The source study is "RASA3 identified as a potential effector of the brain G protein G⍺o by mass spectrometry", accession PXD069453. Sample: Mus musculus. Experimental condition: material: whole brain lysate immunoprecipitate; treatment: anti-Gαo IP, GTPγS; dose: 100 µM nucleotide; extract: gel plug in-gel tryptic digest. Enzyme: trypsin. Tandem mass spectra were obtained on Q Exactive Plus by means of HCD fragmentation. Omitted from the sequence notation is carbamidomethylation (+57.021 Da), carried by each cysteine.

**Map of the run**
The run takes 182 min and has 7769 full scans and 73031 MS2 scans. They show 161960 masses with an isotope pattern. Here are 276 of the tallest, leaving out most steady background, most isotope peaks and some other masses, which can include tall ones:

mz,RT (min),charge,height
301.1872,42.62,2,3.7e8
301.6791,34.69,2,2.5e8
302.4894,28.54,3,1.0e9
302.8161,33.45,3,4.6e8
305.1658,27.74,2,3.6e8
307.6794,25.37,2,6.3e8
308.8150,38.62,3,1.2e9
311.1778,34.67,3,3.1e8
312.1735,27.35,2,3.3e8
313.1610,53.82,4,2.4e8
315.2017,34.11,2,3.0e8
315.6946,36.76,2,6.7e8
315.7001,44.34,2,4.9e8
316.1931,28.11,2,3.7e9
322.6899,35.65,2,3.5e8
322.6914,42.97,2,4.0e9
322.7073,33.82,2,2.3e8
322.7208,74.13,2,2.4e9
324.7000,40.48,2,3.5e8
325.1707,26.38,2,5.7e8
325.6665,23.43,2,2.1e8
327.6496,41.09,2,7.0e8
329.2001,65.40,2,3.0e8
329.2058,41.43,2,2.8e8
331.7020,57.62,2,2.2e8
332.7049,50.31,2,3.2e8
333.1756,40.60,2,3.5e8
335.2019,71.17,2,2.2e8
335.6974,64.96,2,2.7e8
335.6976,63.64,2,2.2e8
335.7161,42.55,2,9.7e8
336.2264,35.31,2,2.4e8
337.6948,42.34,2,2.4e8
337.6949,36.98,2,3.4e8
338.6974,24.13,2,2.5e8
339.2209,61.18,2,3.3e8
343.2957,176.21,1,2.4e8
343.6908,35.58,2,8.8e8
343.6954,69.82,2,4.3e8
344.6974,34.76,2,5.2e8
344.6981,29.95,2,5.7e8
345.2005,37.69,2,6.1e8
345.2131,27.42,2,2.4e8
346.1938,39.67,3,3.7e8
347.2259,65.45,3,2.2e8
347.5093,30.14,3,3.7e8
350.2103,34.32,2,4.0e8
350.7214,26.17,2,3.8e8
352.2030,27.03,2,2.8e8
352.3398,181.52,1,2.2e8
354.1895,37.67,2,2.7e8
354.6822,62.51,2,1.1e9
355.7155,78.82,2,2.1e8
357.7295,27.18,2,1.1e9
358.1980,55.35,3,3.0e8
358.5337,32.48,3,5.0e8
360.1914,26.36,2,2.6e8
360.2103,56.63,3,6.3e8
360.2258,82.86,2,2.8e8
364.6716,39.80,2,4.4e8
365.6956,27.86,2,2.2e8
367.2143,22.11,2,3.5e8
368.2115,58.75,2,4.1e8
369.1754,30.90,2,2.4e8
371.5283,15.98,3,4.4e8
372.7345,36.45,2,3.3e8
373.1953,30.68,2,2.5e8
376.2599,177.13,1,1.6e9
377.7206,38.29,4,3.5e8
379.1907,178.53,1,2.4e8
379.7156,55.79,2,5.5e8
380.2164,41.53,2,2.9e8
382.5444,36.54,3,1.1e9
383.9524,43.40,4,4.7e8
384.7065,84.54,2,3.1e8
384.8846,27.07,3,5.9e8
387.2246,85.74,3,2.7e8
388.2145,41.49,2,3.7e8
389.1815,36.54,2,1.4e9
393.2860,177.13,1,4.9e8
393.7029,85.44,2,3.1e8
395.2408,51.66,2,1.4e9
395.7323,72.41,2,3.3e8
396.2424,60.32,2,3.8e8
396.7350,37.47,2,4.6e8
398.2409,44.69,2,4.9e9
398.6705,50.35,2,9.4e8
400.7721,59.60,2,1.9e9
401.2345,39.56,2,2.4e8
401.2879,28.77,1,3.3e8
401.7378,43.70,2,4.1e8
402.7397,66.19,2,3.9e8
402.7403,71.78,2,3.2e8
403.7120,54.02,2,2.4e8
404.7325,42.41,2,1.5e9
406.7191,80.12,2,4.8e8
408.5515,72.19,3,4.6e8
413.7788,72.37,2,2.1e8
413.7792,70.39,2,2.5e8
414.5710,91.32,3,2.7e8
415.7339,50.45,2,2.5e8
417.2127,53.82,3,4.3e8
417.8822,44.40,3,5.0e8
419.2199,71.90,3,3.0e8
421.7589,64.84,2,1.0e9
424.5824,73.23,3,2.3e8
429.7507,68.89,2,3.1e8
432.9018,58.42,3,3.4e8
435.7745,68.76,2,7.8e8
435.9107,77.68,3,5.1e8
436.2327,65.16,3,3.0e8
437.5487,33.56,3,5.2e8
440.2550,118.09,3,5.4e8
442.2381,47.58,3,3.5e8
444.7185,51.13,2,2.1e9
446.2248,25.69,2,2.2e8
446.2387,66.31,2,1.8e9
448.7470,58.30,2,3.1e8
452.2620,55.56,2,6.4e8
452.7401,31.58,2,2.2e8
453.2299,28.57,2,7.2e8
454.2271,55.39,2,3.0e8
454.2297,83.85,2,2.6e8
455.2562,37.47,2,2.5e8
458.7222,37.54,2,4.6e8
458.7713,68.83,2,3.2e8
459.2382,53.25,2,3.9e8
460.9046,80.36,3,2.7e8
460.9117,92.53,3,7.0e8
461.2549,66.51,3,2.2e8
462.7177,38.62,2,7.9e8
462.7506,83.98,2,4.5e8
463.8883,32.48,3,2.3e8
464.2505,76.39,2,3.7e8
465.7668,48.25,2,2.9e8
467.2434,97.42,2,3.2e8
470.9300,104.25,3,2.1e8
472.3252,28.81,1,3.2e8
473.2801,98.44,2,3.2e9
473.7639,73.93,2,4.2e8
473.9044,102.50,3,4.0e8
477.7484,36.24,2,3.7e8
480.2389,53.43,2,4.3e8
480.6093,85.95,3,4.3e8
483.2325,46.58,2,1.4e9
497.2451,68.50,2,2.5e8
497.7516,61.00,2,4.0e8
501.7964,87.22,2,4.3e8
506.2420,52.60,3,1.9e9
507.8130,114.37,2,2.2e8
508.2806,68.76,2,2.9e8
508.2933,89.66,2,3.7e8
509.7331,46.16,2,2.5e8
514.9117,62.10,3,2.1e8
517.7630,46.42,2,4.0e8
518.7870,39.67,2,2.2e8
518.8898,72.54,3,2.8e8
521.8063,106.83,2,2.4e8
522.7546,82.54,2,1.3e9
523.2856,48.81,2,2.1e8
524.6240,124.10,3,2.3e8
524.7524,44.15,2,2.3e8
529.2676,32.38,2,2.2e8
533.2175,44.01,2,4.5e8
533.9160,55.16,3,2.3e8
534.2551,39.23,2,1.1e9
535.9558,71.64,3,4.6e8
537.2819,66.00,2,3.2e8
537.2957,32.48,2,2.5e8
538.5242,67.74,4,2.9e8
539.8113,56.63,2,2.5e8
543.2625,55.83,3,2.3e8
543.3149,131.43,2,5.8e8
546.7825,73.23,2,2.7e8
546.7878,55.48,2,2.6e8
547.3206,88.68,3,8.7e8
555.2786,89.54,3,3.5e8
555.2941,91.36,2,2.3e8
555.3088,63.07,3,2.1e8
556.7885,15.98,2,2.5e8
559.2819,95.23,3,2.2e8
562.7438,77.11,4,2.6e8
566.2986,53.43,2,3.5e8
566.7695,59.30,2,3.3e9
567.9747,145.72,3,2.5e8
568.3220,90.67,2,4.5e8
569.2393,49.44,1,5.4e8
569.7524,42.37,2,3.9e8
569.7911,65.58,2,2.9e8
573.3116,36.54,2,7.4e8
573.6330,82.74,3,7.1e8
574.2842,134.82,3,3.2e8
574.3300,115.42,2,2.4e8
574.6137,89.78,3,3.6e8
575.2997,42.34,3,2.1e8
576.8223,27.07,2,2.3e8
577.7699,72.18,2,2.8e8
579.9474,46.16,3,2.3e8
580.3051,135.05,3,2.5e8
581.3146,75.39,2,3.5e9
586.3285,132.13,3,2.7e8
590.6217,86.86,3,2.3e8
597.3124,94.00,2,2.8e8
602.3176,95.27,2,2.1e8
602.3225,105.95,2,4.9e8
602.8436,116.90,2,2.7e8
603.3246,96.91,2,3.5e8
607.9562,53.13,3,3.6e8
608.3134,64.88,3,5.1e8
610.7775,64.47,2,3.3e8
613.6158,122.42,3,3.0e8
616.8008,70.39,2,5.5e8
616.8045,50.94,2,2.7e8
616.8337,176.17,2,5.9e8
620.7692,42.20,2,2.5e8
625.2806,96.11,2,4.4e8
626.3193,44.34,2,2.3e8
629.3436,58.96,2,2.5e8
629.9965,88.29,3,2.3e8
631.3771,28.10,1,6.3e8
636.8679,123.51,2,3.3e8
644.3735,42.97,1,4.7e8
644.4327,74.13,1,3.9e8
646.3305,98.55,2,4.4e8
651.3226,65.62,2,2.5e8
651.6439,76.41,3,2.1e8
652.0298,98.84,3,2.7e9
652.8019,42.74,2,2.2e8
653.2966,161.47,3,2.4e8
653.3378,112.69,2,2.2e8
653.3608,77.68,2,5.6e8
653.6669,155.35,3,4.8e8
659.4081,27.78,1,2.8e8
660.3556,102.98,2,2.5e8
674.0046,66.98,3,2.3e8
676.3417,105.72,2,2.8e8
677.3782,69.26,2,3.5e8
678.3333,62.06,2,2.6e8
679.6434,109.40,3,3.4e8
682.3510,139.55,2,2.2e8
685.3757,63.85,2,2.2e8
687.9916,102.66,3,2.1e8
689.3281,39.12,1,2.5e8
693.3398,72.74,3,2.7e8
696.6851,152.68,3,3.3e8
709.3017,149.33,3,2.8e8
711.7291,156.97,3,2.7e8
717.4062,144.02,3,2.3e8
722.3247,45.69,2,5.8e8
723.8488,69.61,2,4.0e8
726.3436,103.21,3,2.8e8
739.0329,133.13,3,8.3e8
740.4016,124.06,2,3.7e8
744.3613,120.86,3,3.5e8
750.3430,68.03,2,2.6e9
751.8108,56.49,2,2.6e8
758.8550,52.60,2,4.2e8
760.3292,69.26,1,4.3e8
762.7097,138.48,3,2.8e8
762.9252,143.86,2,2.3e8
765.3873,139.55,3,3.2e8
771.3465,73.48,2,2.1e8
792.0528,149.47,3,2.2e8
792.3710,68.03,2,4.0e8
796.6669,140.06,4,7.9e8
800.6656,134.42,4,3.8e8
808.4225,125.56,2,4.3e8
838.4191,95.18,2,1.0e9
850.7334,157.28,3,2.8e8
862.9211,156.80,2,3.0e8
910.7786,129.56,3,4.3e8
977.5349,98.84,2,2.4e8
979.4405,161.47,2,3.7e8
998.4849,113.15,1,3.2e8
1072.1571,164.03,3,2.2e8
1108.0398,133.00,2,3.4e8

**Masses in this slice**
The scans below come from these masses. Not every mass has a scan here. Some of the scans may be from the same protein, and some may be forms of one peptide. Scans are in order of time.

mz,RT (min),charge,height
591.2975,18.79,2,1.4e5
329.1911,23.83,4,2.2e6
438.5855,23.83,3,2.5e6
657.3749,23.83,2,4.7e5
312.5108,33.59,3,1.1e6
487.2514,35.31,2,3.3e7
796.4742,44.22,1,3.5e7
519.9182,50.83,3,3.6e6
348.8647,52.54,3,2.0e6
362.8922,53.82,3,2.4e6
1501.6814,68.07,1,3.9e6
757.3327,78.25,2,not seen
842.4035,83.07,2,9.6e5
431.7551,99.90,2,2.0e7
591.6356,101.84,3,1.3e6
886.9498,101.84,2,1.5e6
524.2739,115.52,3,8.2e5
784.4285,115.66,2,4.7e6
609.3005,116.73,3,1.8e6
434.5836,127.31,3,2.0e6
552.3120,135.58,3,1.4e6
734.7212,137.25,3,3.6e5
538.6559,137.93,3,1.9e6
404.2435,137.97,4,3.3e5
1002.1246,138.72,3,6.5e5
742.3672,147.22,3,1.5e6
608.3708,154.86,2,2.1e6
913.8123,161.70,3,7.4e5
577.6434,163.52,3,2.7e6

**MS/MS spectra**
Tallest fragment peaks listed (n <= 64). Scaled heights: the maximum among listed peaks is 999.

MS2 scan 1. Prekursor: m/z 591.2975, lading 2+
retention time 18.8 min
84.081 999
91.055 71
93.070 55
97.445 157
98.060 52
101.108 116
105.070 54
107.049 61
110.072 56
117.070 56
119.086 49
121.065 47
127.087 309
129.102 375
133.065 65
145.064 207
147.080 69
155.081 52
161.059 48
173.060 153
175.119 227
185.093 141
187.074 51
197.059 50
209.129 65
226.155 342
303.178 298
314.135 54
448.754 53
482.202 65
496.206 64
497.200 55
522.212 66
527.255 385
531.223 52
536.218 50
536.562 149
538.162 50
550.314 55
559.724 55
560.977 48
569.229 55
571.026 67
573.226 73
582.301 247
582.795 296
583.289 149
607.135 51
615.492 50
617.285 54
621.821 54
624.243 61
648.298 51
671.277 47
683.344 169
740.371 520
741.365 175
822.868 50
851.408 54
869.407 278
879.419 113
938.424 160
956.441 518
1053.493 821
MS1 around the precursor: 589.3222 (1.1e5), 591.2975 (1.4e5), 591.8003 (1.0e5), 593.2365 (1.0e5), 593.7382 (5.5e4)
Suggested sequence: KPSEGPGPEQR, near certain
Protein: Rho guanine nucleotide exchange factor 11 (Arhgef11, Q68FM7)
Fragment annotation: 175.119: y1 | 303.178: y2 | 683.344: y6 | 740.371: y7 | 869.407: y8 | 956.441: y9 | 1053.493: y10 | 527.255: y10++ | 226.155: b2 | 879.419: b9 | 851.408: y8-H2O | 938.424: y9-H2O | 209.129: b2-NH3 | 101.108: a1 | 582.301: p-H2O++ | 582.795: p-NH3++ | 127.087: GP-CO internal | 155.081: GP internal | 185.093: PS internal | 314.135: PSE internal | 84.081: imm. K-NH3

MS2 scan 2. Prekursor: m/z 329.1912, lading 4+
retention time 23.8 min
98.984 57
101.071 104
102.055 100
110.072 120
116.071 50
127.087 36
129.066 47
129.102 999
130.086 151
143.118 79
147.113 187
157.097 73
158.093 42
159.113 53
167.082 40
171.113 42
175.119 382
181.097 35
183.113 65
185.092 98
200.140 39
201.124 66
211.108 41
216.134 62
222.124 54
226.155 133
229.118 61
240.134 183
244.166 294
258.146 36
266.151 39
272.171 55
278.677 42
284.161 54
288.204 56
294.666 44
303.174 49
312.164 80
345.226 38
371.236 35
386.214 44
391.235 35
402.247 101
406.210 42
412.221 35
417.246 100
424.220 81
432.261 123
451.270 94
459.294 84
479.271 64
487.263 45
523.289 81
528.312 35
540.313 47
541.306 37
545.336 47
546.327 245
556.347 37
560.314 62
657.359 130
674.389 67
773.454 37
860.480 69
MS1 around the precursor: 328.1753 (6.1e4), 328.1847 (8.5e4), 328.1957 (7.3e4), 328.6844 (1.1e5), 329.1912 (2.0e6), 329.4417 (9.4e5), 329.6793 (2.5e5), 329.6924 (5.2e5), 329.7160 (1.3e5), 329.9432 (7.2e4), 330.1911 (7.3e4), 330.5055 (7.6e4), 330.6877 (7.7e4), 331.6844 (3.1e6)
Suggested sequence: VEKPSVQSSKPK, near certain
Protein: Microtubule-associated protein 6 (Map6, Q7TSJ2)
Fragment annotation: 147.113: y1 | 244.166: y2 | 459.294: y4 | 546.327: y5 | 674.389: y6 | 773.454: y7 | 860.480: y8 | 479.271: y9++ | 229.118: b2 | 541.306: b5 | 129.102: y1-H2O | 130.086: y1-NH3 | 226.155: y2-H2O | 528.312: y5-H2O | 657.359: y6-NH3 | 211.108: b2-H2O | 523.289: b5-H2O | 201.124: a2 | 266.151: PSV-H2O internal | 284.161: PSV internal | 412.221: PSVQ internal | 101.071: imm. Q | 102.055: imm. E

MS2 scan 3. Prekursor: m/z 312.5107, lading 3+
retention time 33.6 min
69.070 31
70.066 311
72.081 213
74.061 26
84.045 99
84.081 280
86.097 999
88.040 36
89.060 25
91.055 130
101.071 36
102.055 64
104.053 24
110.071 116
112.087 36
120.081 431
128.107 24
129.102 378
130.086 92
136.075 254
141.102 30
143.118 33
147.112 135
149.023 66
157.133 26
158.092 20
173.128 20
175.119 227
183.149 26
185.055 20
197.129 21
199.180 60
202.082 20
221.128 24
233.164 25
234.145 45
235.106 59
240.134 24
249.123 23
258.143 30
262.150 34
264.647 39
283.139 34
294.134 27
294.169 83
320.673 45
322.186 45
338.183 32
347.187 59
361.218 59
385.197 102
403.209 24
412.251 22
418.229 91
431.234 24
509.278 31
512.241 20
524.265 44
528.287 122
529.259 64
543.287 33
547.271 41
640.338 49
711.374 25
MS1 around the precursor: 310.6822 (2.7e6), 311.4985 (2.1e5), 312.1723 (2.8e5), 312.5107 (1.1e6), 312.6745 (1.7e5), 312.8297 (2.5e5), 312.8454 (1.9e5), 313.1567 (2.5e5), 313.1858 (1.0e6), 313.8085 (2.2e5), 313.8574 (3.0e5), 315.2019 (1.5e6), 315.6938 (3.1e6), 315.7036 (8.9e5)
Suggested sequence: LFKEPSSK, near certain
Protein: Calmodulin-regulated spectrin-associated protein 1 (Camsap1, A2AHC3)
Fragment annotation: 147.112: y1 | 74.061: y1++ | 234.145: y2 | 418.229: y4 | 547.271: y5 | 338.183: y6++ | 129.102: y1-H2O | 130.086: y1-NH3 | 529.259: y5-H2O | 403.209: y7-NH3++ | 233.164: a2 | 240.134: KE-H2O internal | 258.143: KE internal | 70.066: imm. P | 84.045: imm. E-H2O | 84.081: imm. K-NH3 | 86.097: imm. L/I | 102.055: imm. E | 120.081: imm. F

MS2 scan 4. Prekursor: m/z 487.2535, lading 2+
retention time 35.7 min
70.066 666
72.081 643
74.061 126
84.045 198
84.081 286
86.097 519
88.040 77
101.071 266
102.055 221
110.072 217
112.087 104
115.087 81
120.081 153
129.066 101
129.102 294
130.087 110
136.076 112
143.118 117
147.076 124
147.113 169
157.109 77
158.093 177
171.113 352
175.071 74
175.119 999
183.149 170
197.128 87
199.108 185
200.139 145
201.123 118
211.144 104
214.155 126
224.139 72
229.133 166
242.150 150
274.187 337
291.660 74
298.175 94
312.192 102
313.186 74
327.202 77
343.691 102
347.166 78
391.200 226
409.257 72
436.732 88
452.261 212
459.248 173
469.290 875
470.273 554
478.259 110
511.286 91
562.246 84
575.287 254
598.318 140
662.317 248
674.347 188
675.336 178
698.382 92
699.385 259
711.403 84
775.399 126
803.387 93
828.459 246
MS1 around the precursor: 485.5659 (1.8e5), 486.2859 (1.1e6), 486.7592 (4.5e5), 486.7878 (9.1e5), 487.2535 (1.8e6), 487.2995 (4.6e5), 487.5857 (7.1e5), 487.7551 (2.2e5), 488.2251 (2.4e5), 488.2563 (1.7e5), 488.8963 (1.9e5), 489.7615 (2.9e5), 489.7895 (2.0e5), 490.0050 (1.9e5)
Suggested sequence: TPLSPSPM(ox)K, likely or TPLSPSP(ox)MK, long shot
These differ only in where the modification sits.
Protein: Cytospin-A (Specc1l, Q2KN98), if the peptide is right
Fragment annotation, assuming the first: 147.113: y1 | 391.200: y3 | 575.287: y5 | 662.317: y6 | 775.399: y7 | 436.732: y8++ | 199.108: b2 | 312.192: b3 | 129.102: y1-H2O | 130.087: y1-NH3 | 327.202: y3-CH4SO | 511.286: y5-CH4SO | 598.318: y6-CH4SO | 711.403: y7-CH4SO | 74.061: a1 | 171.113: a2 | 298.175: PLS internal | 70.066: imm. P | 84.081: imm. K-NH3 | 86.097: imm. L/I

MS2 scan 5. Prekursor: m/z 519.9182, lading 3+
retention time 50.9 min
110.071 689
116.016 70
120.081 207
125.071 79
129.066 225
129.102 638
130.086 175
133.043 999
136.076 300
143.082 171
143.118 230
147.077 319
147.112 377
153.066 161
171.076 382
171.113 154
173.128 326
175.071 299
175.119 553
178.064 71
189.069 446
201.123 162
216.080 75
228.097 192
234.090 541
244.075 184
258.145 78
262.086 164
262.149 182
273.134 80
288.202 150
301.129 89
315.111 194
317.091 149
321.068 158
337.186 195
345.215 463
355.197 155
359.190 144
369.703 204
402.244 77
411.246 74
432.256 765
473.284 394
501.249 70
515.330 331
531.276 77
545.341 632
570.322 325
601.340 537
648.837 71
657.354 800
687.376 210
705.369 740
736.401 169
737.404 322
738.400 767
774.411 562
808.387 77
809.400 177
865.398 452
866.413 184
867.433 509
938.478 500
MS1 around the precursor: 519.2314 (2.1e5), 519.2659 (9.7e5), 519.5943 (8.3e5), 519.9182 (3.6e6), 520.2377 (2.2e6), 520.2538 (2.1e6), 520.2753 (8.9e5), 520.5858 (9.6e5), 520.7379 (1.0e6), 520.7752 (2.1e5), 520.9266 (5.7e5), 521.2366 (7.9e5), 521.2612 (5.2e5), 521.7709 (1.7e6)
Suggested sequence: CTASSLAEHQANLR, near certain
Protein: Ras/Rap GTPase-activating protein SynGAP (Syngap1, F6SEU4)
Fragment annotation: 175.119: y1 | 288.202: y2 | 402.244: y3 | 473.284: y4 | 601.340: y5 | 738.400: y6 | 369.703: y6++ | 867.433: y7 | 938.478: y8 | 648.837: y12++ | 262.086: b2 | 244.075: b2-H2O | 315.111: b3-H2O | 133.043: a1 | 234.090: a2 | 359.190: ASSL internal | 110.071: imm. H

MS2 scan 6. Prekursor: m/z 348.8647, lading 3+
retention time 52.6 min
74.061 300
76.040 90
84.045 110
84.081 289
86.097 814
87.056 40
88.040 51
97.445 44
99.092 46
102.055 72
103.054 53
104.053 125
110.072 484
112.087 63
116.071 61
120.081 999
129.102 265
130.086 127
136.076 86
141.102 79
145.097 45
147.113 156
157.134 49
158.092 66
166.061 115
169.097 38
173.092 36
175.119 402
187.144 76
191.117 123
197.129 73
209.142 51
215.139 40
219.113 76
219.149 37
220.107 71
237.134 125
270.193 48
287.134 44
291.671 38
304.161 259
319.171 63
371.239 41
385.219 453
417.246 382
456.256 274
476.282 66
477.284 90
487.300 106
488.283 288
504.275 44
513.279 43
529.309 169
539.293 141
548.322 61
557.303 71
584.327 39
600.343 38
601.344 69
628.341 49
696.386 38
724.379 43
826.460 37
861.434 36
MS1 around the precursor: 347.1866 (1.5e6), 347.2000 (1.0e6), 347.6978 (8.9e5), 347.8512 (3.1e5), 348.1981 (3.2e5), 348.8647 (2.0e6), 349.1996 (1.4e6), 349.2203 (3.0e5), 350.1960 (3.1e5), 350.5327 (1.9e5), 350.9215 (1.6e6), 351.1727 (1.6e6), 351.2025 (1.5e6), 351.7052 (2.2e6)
Suggested sequence: RLDATALER, near certain
Protein: Rho guanine nucleotide exchange factor 11 (Arhgef11, Q68FM7)
Fragment annotation: 175.119: y1 | 304.161: y2 | 417.246: y3 | 488.283: y4 | 270.193: b2 | 385.219: b3 | 456.256: b4 | 557.303: b5 | 628.341: b6 | 158.092: y1-NH3 | 287.134: y2-NH3 | 539.293: b5-H2O | 529.309: a5 | 600.343: a6 | 74.061: imm. T | 84.045: imm. E-H2O | 86.097: imm. L/I | 88.040: imm. D | 102.055: imm. E | 112.087: imm. R-NH3

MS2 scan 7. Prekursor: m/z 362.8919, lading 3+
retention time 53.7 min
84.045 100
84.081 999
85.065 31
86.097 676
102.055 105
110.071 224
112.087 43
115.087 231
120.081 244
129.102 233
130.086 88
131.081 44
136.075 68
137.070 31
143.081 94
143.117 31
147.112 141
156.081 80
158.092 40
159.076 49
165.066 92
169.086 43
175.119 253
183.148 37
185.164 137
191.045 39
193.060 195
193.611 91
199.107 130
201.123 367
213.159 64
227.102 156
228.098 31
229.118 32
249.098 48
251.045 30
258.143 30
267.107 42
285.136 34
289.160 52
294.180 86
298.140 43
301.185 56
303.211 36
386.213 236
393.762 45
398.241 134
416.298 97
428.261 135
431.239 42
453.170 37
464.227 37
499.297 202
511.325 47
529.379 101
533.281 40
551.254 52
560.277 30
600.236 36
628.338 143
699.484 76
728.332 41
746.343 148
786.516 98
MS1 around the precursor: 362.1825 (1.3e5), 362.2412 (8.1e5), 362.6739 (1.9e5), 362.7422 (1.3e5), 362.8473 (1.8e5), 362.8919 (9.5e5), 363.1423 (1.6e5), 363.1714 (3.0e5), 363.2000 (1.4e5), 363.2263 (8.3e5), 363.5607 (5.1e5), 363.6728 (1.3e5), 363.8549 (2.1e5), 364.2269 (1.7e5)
Suggested sequence: AAGTSGLILKR, near certain
Protein: Inositol-trisphosphate 3-kinase A (Itpka, Q8R071)
Fragment annotation: 175.119: y1 | 303.211: y2 | 416.298: y3 | 529.379: y4 | 699.484: y6 | 786.516: y7 | 393.762: y7++ | 143.081: b2 | 158.092: y1-NH3 | 115.087: a2 | 258.143: SGL internal | 84.081: imm. K-NH3 | 86.097: imm. L/I | 112.087: imm. R-NH3

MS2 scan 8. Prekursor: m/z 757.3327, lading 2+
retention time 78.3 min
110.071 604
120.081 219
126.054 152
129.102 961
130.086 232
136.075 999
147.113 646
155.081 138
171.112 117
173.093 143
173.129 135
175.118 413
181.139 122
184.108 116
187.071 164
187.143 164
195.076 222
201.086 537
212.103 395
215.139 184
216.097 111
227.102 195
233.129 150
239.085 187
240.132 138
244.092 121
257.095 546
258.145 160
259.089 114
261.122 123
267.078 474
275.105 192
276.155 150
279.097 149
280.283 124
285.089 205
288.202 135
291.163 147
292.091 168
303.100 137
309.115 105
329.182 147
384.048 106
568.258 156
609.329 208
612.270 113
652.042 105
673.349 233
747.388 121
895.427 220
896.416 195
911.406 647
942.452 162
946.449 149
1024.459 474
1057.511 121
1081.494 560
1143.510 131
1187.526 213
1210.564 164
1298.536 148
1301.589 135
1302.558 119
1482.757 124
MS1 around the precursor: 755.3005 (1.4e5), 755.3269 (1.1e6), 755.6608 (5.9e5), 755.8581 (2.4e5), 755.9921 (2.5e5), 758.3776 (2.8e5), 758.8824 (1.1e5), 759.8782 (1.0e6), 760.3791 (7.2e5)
Suggested sequence: NPN(deam)YENGDSLSFR, very likely
Protein: TBC1 domain family, member 19 (Tbc1d19, Q8VDV7)
Fragment annotation: 175.118: y1 | 609.329: y5 | 895.427: y8 | 1024.459: y9 | 1187.526: y10 | 1302.558: y11 | 212.103: b2 | 195.076: b2-NH3 | 309.115: b3-H2O | 184.108: a2 | 120.081: imm. F | 136.075: imm. Y

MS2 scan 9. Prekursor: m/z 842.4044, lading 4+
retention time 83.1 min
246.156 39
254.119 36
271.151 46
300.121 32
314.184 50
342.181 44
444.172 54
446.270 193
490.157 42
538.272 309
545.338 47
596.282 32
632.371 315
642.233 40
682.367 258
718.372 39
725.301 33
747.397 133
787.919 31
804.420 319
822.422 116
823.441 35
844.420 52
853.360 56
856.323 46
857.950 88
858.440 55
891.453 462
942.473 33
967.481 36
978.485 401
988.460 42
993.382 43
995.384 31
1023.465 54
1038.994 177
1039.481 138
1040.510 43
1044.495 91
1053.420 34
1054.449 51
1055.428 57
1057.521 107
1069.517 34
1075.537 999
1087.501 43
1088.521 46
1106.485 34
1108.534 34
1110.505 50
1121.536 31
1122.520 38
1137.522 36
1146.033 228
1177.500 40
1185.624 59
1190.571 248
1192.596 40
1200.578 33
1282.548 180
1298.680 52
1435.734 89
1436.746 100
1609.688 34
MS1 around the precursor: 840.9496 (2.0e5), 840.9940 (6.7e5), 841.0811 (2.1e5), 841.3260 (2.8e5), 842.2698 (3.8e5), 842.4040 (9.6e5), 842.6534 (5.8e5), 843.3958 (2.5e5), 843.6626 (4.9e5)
Suggested sequence: NRPVSQPTSFALHHAASCDVDPSSGDSVSLAR selected as M+1, near certain
Protein: Calmodulin-regulated spectrin-associated protein 1 (Camsap1, A2AHC3)
Fragment annotation: 246.156: y2 | 446.270: y4 | 545.338: y5 | 632.371: y6 | 747.397: y7 | 804.420: y8 | 891.453: y9 | 978.485: y10 | 1075.537: y11 | 538.272: y11++ | 1190.571: y12 | 271.151: b2 | 682.367: b6 | 967.481: b9 | 1298.680: b12 | 1435.734: b13 | 718.372: b13++ | 822.422: b15++ | 857.950: b16++ | 1038.994: b19++ | 1088.521: b20++ | 1146.033: b21++ | 1057.521: y11-H2O | 853.360: y17-NH3++ | 1137.522: b21-NH3++ | 300.121: DPS internal | 444.172: PSSGD internal | 490.157: CDVD internal | 1436.746: b13 isotope

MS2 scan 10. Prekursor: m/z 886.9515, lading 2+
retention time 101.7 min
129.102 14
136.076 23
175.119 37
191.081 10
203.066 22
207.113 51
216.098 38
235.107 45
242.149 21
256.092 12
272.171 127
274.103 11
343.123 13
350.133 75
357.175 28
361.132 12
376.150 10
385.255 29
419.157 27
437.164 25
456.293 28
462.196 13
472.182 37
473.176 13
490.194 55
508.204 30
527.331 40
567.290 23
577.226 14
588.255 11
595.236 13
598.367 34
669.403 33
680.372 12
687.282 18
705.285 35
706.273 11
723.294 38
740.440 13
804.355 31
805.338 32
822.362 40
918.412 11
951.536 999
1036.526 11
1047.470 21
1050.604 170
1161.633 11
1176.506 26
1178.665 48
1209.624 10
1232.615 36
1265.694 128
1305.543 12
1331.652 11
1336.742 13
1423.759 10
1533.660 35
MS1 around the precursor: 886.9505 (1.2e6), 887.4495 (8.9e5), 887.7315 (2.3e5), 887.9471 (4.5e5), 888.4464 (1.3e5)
Suggested sequence: SFDSASQVPNAAAAAIPR, near certain
Protein: Cytospin-A (Specc1l, Q2KN98)
Fragment annotation: 175.119: y1 | 272.171: y2 | 385.255: y3 | 456.293: y4 | 527.331: y5 | 598.367: y6 | 669.403: y7 | 740.440: y8 | 951.536: y10 | 1050.604: y11 | 1178.665: y12 | 1265.694: y13 | 1336.742: y14 | 1423.759: y15 | 235.107: b2 | 350.133: b3 | 437.164: b4 | 508.204: b5 | 595.236: b6 | 723.294: b7 | 822.362: b8 | 1161.633: y12-NH3 | 419.157: b4-H2O | 490.194: b5-H2O | 577.226: b6-H2O | 705.285: b7-H2O | 706.273: b7-NH3 | 804.355: b8-H2O | 805.338: b8-NH3 | 207.113: a2 | 203.066: DS internal | 216.098: SQ internal | 256.092: DSA-H2O internal | 274.103: DSA internal | 361.132: DSAS internal

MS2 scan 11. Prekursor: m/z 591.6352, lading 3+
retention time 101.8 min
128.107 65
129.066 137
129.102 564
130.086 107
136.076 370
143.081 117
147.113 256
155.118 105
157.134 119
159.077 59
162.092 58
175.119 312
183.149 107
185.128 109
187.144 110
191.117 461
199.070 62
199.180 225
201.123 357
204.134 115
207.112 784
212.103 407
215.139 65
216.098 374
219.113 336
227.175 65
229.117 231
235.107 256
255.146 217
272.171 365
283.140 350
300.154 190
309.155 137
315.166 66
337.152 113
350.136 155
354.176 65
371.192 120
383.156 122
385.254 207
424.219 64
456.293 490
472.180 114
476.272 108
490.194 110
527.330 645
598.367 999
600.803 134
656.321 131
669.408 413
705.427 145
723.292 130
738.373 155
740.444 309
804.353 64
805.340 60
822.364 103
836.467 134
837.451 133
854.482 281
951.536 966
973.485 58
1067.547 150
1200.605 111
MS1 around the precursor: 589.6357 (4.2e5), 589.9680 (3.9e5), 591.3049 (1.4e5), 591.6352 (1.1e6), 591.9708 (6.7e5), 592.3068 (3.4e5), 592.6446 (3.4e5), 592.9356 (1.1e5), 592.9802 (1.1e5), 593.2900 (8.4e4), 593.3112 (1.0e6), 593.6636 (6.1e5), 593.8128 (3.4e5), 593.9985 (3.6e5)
The same neutral mass as scan 10, at another charge and at about the same time. Shared peaks include that scan's y2, y3, y4, y5, y6, y7, y8 and y10.
Suggested sequence: SFDSASQVPNAAAAAIPR, near certain
Protein: Cytospin-A (Specc1l, Q2KN98)
Fragment annotation: 175.119: y1 | 272.171: y2 | 385.254: y3 | 456.293: y4 | 527.330: y5 | 598.367: y6 | 669.408: y7 | 740.444: y8 | 854.482: y9 | 951.536: y10 | 476.272: y10++ | 235.107: b2 | 350.136: b3 | 723.292: b7 | 822.364: b8 | 255.146: y2-NH3 | 837.451: y9-NH3 | 490.194: b5-H2O | 804.353: b8-H2O | 805.340: b8-NH3 | 207.112: a2 | 143.081: AA internal | 157.134: AI-CO internal | 159.077: SA internal | 185.128: AI internal | 212.103: PN internal | 216.098: SQ internal | 283.140: PNA internal | 315.166: SQV internal | 354.176: PNAA internal

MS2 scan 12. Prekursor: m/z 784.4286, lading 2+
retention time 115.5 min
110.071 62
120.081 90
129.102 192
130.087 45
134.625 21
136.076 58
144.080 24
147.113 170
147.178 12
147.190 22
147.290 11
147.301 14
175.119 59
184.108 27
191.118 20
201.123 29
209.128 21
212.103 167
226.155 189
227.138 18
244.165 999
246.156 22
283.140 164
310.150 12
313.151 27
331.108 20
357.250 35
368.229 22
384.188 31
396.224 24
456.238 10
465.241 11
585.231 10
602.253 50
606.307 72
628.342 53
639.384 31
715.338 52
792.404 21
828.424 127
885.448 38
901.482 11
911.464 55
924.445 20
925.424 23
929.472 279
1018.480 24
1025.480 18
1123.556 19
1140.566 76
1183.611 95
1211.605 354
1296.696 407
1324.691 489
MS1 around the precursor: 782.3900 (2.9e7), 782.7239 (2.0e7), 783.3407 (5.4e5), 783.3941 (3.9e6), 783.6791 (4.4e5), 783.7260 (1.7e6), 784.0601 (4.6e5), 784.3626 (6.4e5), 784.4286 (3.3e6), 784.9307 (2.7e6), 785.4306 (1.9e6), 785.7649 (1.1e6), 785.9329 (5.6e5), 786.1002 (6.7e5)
Suggested sequence: no peptide assigned

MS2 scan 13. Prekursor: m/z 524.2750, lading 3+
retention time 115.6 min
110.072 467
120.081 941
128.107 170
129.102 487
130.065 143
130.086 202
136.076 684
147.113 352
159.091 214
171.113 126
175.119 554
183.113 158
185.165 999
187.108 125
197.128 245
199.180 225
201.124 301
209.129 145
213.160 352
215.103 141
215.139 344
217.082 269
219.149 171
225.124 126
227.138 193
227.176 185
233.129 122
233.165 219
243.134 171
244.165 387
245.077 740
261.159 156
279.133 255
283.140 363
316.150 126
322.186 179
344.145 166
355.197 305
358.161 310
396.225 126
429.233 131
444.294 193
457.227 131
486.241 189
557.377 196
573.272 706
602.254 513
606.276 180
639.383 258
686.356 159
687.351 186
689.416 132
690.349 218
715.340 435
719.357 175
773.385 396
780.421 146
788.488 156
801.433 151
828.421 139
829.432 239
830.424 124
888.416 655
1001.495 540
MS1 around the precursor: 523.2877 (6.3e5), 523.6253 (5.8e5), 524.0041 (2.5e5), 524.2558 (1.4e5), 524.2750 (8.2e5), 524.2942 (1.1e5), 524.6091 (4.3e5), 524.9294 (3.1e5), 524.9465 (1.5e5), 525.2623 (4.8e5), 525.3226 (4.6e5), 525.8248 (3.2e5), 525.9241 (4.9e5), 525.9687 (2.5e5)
Suggested sequence: IVDEILDSLSSSHR, near certain
Protein: F-actin-uncapping protein LRRC16A (Carmil1, Q6EDY6)
Fragment annotation: 175.119: y1 | 486.241: y4 | 573.272: y5 | 686.356: y6 | 773.385: y7 | 888.416: y8 | 1001.495: y9 | 213.160: b2 | 457.227: b4 | 780.421: b7-H2O | 185.165: a2 | 429.233: a4 | 316.150: LDS internal | 344.145: VDE internal | 358.161: DEI internal | 110.072: imm. H

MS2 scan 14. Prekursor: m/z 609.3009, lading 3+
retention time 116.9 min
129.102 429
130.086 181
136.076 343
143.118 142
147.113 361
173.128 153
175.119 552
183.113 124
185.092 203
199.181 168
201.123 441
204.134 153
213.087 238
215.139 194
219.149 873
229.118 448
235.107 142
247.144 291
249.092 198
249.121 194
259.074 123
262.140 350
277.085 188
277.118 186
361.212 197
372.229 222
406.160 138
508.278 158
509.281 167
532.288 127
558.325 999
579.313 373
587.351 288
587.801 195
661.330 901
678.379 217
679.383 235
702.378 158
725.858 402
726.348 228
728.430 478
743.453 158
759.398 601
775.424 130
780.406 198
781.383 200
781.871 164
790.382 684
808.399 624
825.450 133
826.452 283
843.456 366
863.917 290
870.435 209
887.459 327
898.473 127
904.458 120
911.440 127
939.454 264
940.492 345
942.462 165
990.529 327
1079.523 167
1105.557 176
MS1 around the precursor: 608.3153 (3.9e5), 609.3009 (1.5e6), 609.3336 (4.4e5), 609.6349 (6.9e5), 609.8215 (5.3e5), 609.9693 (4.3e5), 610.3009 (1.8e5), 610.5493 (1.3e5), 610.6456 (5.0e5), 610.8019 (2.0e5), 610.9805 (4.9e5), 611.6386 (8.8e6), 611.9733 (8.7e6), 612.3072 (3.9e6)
Suggested sequence: VFEEFMQGDAEVLRR, near certain
Protein: Inositol-trisphosphate 3-kinase A (Itpka, Q8R071)
Fragment annotation: 175.119: y1 | 743.453: y6 | 372.229: y6++ | 587.801: y10++ | 661.330: y11++ | 725.858: y12++ | 790.382: y13++ | 863.917: y14++ | 247.144: b2 | 898.473: y8-NH3 | 781.383: y13-H2O++ | 781.871: y13-NH3++ | 219.149: a2 | 406.160: FEE internal
Probable second peptide in the scan: LDFDGLPSGIGK [z=2] - 147.113: y1 | 204.134: y2 | 229.118: b2 | 558.325: y6 | 728.430: y8 | 843.456: y9 | 990.529: y10 | 1105.557: y11

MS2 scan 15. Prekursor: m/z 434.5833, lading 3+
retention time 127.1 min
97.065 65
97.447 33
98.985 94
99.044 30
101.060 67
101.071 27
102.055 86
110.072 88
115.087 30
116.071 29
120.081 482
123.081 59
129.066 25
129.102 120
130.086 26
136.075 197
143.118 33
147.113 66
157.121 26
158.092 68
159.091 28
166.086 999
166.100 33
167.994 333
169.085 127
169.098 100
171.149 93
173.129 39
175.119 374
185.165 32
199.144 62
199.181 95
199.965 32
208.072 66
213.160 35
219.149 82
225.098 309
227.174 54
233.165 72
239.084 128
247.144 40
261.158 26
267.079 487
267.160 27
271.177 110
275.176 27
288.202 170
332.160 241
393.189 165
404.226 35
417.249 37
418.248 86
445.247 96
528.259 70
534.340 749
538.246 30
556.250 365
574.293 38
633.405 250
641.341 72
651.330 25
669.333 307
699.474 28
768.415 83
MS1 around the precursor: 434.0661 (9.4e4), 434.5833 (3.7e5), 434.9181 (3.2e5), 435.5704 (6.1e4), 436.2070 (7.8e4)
Suggested sequence: SHPAYLVVFLR, near certain
Protein: Rho guanine nucleotide exchange factor 11 (Arhgef11, Q68FM7)
Fragment annotation: 175.119: y1 | 288.202: y2 | 534.340: y4 | 633.405: y5 | 225.098: b2 | 393.189: b4 | 556.250: b5 | 669.333: b6 | 158.092: y1-NH3 | 271.177: y2-NH3 | 418.248: y3-NH3 | 538.246: b5-H2O | 651.330: b6-H2O | 528.259: a5 | 641.341: a6 | 169.098: PA internal | 171.149: VV-CO internal | 185.165: LV-CO internal | 199.144: VV internal | 213.160: LV internal | 219.149: VF-CO internal | 233.165: FL-CO internal | 247.144: VF internal | 261.158: FL internal | 332.160: PAY internal | 445.247: PAYL internal | 110.072: imm. H | 120.081: imm. F | 136.075: imm. Y

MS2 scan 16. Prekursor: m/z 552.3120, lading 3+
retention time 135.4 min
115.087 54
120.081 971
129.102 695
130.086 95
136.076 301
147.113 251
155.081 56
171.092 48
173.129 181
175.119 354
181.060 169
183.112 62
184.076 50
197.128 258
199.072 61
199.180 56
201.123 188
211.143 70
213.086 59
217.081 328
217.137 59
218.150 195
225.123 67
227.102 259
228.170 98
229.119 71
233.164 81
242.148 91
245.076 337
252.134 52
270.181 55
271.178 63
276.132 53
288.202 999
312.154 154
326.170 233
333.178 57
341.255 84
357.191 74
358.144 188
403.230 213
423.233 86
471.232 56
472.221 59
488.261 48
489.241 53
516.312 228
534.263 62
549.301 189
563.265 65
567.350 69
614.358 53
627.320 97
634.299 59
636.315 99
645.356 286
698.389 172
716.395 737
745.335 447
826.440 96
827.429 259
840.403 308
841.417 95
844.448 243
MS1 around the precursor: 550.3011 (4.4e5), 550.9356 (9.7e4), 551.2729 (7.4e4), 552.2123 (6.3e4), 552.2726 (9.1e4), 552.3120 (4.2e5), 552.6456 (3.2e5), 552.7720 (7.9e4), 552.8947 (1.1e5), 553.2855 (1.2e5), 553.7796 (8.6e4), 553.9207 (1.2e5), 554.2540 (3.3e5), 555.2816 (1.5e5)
Suggested sequence: VKIPEMLQAEIDLR, near certain
Protein: Rho guanine nucleotide exchange factor 11 (Arhgef11, Q68FM7)
Fragment annotation: 175.119: y1 | 288.202: y2 | 403.230: y3 | 516.312: y4 | 645.356: y5 | 716.395: y6 | 844.448: y7 | 228.170: b2 | 341.255: b3 | 567.350: b5 | 698.389: b6 | 271.178: y2-NH3 | 826.440: y7-H2O | 827.429: y7-NH3 | 211.143: b2-NH3 | 358.144: PEM internal

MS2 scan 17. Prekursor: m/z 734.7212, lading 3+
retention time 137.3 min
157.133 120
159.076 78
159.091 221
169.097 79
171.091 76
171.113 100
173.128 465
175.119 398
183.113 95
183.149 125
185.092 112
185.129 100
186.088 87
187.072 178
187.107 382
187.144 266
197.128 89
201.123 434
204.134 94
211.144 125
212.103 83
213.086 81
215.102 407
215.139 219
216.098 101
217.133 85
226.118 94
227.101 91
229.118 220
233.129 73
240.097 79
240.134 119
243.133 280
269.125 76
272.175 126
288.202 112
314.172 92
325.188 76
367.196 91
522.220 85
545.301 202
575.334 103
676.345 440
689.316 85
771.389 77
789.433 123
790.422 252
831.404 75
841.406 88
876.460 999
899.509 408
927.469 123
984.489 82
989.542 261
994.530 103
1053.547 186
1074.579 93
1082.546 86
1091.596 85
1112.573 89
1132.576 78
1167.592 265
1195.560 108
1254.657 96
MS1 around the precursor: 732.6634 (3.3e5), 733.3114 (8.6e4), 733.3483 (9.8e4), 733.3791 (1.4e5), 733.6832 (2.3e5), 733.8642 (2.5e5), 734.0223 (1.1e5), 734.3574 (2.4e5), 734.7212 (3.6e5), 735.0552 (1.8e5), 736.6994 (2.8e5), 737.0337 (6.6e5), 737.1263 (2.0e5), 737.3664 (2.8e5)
Suggested sequence: DVVEKGEVAGQTLSLMEQLR, near certain
Protein: Glutamine--tRNA ligase (Qars1, Q8BML9)
Fragment annotation: 175.119: y1 | 288.202: y2 | 545.301: y4 | 676.345: y5 | 789.433: y6 | 876.460: y7 | 989.542: y8 | 994.530: y18++ | 215.102: b2 | 314.172: b3 | 927.469: b9 | 984.489: b10 | 1112.573: b11 | 187.107: a2

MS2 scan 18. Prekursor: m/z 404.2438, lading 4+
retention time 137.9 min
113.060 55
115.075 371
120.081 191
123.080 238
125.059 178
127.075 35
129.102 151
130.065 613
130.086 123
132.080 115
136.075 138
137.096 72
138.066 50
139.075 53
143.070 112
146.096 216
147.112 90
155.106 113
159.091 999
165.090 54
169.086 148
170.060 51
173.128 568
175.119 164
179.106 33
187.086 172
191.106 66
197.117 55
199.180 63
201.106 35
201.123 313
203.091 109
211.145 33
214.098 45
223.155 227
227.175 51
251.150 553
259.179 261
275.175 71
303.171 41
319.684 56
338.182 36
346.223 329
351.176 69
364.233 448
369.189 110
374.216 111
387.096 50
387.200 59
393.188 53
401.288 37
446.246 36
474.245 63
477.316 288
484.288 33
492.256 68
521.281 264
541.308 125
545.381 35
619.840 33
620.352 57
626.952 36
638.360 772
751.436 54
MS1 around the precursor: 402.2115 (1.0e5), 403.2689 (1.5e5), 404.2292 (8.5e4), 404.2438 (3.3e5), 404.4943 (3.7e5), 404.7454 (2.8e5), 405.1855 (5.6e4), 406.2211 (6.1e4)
Suggested sequence: HLILWSLLPGHTVK, near certain
Protein: Rho guanine nucleotide exchange factor 11 (Arhgef11, Q68FM7)
Fragment annotation: 147.112: y1 | 484.288: y4 | 541.308: y5 | 638.360: y6 | 319.684: y6++ | 251.150: b2 | 364.233: b3 | 477.316: b4 | 129.102: y1-H2O | 130.086: y1-NH3 | 620.352: y6-H2O | 346.223: b3-H2O | 223.155: a2 | 173.128: SL-CO internal | 199.180: LI-CO internal | 201.123: SL internal | 211.145: LP internal | 227.175: LI internal | 338.182: HTV internal | 369.189: LWS-H2O internal | 387.200: LWS internal | 393.188: PGHT internal | 492.256: PGHTV internal | 159.091: imm. W

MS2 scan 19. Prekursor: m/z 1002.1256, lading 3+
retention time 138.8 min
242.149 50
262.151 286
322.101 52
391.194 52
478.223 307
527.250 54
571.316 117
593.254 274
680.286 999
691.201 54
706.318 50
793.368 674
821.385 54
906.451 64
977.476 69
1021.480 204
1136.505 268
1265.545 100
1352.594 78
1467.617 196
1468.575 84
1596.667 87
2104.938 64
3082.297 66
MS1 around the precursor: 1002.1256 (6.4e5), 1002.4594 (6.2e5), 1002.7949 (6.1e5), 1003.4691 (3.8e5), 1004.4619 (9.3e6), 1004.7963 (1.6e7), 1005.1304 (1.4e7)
Suggested sequence: LSTSSLSSTGSSSLLEDSEDDLLSDSESR, very likely
Protein: Inositol-trisphosphate 3-kinase A (Itpka, Q8R071)
Fragment annotation: 262.151: y2 | 391.194: y3 | 478.223: y4 | 593.254: y5 | 680.286: y6 | 793.368: y7 | 906.451: y8 | 1021.480: y9 | 1136.505: y10 | 1265.545: y11 | 1352.594: y12 | 1467.617: y13 | 1596.667: y14 | 571.316: b6-H2O

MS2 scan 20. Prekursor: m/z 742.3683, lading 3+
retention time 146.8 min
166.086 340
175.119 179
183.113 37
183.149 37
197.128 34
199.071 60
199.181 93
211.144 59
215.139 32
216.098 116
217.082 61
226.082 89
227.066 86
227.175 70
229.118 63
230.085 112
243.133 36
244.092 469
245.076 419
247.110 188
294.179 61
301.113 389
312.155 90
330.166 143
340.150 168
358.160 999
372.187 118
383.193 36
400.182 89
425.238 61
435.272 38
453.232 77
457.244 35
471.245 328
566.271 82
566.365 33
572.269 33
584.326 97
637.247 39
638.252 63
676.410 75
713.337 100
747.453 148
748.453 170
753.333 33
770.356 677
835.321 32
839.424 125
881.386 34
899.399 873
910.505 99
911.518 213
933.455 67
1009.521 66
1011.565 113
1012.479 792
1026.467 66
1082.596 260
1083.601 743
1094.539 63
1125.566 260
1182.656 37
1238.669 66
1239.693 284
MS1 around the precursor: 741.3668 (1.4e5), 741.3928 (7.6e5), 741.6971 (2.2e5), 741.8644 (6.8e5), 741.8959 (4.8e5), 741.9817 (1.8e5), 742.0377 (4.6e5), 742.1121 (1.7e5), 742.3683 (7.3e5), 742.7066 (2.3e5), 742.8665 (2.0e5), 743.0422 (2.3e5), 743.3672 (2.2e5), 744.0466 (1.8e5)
Suggested sequence: VM(ox)LPGQCHYLGLPVADYFK selected as M+1, long shot
Protein: ERI1 exoribonuclease 3 (Eri3, Q8C460), if the peptide is right
Fragment annotation: 294.179: y2 | 572.269: y4 | 839.424: y7 | 1009.521: y9 | 247.110: b2 | 457.244: b4 | 183.113: b2-CH4SO

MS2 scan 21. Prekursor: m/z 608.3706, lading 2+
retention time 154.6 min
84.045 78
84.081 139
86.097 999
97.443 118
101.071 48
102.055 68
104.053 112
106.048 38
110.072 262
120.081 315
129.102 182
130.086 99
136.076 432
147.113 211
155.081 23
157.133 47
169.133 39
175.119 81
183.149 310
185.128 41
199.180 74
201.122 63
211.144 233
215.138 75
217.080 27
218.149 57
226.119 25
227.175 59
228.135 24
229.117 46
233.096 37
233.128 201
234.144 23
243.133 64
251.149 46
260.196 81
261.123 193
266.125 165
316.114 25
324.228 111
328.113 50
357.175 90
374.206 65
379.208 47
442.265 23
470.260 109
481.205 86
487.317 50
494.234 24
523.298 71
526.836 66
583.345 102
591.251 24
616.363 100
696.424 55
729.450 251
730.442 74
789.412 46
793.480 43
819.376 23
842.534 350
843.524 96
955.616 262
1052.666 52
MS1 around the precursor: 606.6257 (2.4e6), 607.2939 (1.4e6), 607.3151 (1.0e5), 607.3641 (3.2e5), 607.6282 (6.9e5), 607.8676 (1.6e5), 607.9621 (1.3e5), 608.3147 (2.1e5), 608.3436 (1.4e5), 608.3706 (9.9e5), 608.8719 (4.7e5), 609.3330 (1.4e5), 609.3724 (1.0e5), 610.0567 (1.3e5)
Suggested sequence: YPLLLENIIK, near certain
Protein: Rho guanine nucleotide exchange factor 11 (Arhgef11, Q68FM7)
Fragment annotation: 147.113: y1 | 260.196: y2 | 487.317: y4 | 616.363: y5 | 729.450: y6 | 842.534: y7 | 955.616: y8 | 1052.666: y9 | 526.836: y9++ | 261.123: b2 | 374.206: b3 | 129.102: y1-H2O | 130.086: y1-NH3 | 233.128: a2 | 183.149: PL-CO internal | 199.180: LL-CO internal | 211.144: PL internal | 215.138: LE-CO internal | 227.175: LL internal | 228.135: NI internal | 243.133: LE internal | 324.228: PLL internal | 357.175: LEN internal | 470.260: LLEN internal | 84.045: imm. E-H2O | 84.081: imm. K-NH3 | 86.097: imm. L/I | 102.055: imm. E | 136.076: imm. Y

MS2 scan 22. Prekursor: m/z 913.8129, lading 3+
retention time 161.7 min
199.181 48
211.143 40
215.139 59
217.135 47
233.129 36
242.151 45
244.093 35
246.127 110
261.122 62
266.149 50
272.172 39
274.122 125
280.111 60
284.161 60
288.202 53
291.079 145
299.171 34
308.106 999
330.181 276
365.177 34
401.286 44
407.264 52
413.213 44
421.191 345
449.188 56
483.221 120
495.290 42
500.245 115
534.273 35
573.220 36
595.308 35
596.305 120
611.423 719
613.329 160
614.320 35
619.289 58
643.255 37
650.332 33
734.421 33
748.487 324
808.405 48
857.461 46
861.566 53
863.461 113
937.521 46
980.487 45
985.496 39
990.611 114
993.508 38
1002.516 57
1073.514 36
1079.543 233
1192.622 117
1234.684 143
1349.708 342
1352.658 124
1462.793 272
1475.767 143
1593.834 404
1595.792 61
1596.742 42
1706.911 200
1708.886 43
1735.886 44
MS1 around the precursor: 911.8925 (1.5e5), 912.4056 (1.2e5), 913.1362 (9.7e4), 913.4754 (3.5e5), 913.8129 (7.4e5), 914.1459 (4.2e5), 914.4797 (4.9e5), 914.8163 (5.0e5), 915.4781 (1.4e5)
Suggested sequence: FCIISGNQLLMLDEDEIHPLLIR, near certain
Protein: Ras/Rap GTPase-activating protein SynGAP (Syngap1, F6SEU4)
Fragment annotation: 288.202: y2 | 401.286: y3 | 611.423: y5 | 748.487: y6 | 861.566: y7 | 990.611: y8 | 1234.684: y10 | 1349.708: y11 | 1462.793: y12 | 1593.834: y13 | 1706.911: y14 | 308.106: b2 | 421.191: b3 | 534.273: b4 | 280.111: a2 | 211.143: PL internal | 242.151: QL internal | 246.127: CI-CO internal | 274.122: CI internal | 413.213: GNQL internal

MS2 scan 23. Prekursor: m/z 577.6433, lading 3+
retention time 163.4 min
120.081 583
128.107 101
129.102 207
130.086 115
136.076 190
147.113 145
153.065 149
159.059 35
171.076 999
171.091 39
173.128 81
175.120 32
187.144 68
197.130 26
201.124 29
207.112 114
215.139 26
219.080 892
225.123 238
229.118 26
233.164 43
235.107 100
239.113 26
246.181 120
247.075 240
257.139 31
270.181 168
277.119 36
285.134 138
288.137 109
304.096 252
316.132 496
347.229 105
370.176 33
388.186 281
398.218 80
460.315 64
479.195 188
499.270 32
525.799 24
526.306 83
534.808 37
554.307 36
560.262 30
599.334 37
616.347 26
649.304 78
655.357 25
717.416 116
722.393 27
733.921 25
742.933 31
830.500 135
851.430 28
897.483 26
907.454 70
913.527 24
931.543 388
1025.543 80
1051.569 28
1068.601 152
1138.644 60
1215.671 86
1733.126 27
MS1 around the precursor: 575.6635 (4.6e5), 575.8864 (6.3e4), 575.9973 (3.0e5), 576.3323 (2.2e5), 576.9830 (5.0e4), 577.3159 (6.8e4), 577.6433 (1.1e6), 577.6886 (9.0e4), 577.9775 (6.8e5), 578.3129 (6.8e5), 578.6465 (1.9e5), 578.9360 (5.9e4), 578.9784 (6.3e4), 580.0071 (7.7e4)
Suggested sequence: DMGVIFHTIEQLTVK, near certain
Protein: Rho guanine nucleotide exchange factor 11 (Arhgef11, Q68FM7)
Fragment annotation: 147.113: y1 | 246.181: y2 | 347.229: y3 | 460.315: y4 | 717.416: y6 | 830.500: y7 | 931.543: y8 | 1068.601: y9 | 534.808: y9++ | 1215.671: y10 | 742.933: y13++ | 247.075: b2 | 304.096: b3 | 129.102: y1-H2O | 130.086: y1-NH3 | 913.527: y8-H2O | 1051.569: y9-NH3 | 525.799: y9-H2O++ | 599.334: y10-H2O++ | 733.921: y13-H2O++ | 219.080: a2 | 173.128: TV-CO internal | 187.144: TI-CO internal | 197.130: TI-H2O internal | 201.124: TV internal | 215.139: TI internal | 239.113: HT internal | 257.139: FH-CO internal | 270.181: GVI internal | 285.134: FH internal | 288.137: MGV internal | 398.218: IFH internal | 499.270: IFHT internal | 120.081: imm. F

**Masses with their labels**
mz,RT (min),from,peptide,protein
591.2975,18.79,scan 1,KPSEGPGPEQR,Arhgef11
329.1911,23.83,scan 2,VEKPSVQSSKPK,Map6
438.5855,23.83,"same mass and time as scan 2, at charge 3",VEKPSVQSSKPK,Map6
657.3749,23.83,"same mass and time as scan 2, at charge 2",VEKPSVQSSKPK,Map6
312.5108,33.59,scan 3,LFKEPSSK,Camsap1
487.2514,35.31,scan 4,TPLSPSPM(ox)K (uncertain),"Specc1l, if the peptide is right"
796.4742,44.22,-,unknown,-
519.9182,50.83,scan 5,CTASSLAEHQANLR,Syngap1
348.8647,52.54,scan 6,RLDATALER,Arhgef11
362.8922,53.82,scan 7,AAGTSGLILKR,Itpka
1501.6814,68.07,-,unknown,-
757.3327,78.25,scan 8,NPN(deam)YENGDSLSFR,Tbc1d19
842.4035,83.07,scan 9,NRPVSQPTSFALHHAASCDVDPSSGDSVSLAR selected as M+1,Camsap1
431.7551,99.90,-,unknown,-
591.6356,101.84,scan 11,SFDSASQVPNAAAAAIPR,Specc1l
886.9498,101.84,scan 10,SFDSASQVPNAAAAAIPR,Specc1l
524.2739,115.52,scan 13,IVDEILDSLSSSHR,Carmil1
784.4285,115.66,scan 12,unknown,-
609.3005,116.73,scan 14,VFEEFMQGDAEVLRR,Itpka
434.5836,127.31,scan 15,SHPAYLVVFLR,Arhgef11
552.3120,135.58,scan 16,VKIPEMLQAEIDLR,Arhgef11
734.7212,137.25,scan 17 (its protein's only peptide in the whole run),DVVEKGEVAGQTLSLMEQLR,Qars1 (rests on one peptide)
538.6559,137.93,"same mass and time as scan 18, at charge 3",HLILWSLLPGHTVK,Arhgef11
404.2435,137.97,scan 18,HLILWSLLPGHTVK,Arhgef11
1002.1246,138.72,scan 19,LSTSSLSSTGSSSLLEDSEDDLLSDSESR,Itpka
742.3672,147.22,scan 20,VM(ox)LPGQCHYLGLPVADYFK selected as M+1 (only a guess),"Eri3, if the peptide is right"
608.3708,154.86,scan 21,YPLLLENIIK,Arhgef11
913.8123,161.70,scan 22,FCIISGNQLLMLDEDEIHPLLIR,Syngap1
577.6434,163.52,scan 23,DMGVIFHTIEQLTVK,Arhgef11

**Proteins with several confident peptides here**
- Scans 1, 6, 15, 16, 18, 21 and 23: 7 peptides of Rho guanine nucleotide exchange factor 11 (Arhgef11, Q68FM7). These scans cover residues 359-369, 417-430, 915-924, 969-977, 1158-1168, 1238-1251 and 1451-1465 of its 1552 residues.
- Scans 3 and 9: 2 peptides of Calmodulin-regulated spectrin-associated protein 1 (Camsap1, A2AHC3). These scans cover residues 465-496 and 1446-1453 of its 1581 residues.
- Scans 5 and 22: 2 peptides of Ras/Rap GTPase-activating protein SynGAP (Syngap1, F6SEU4). These scans cover residues 48-70 and 531-544 of its 1340 residues.
- Scans 7, 14 and 19: 3 peptides of Inositol-trisphosphate 3-kinase A (Itpka, Q8R071). These scans cover residues 118-146, 198-208 and 356-370 of its 459 residues.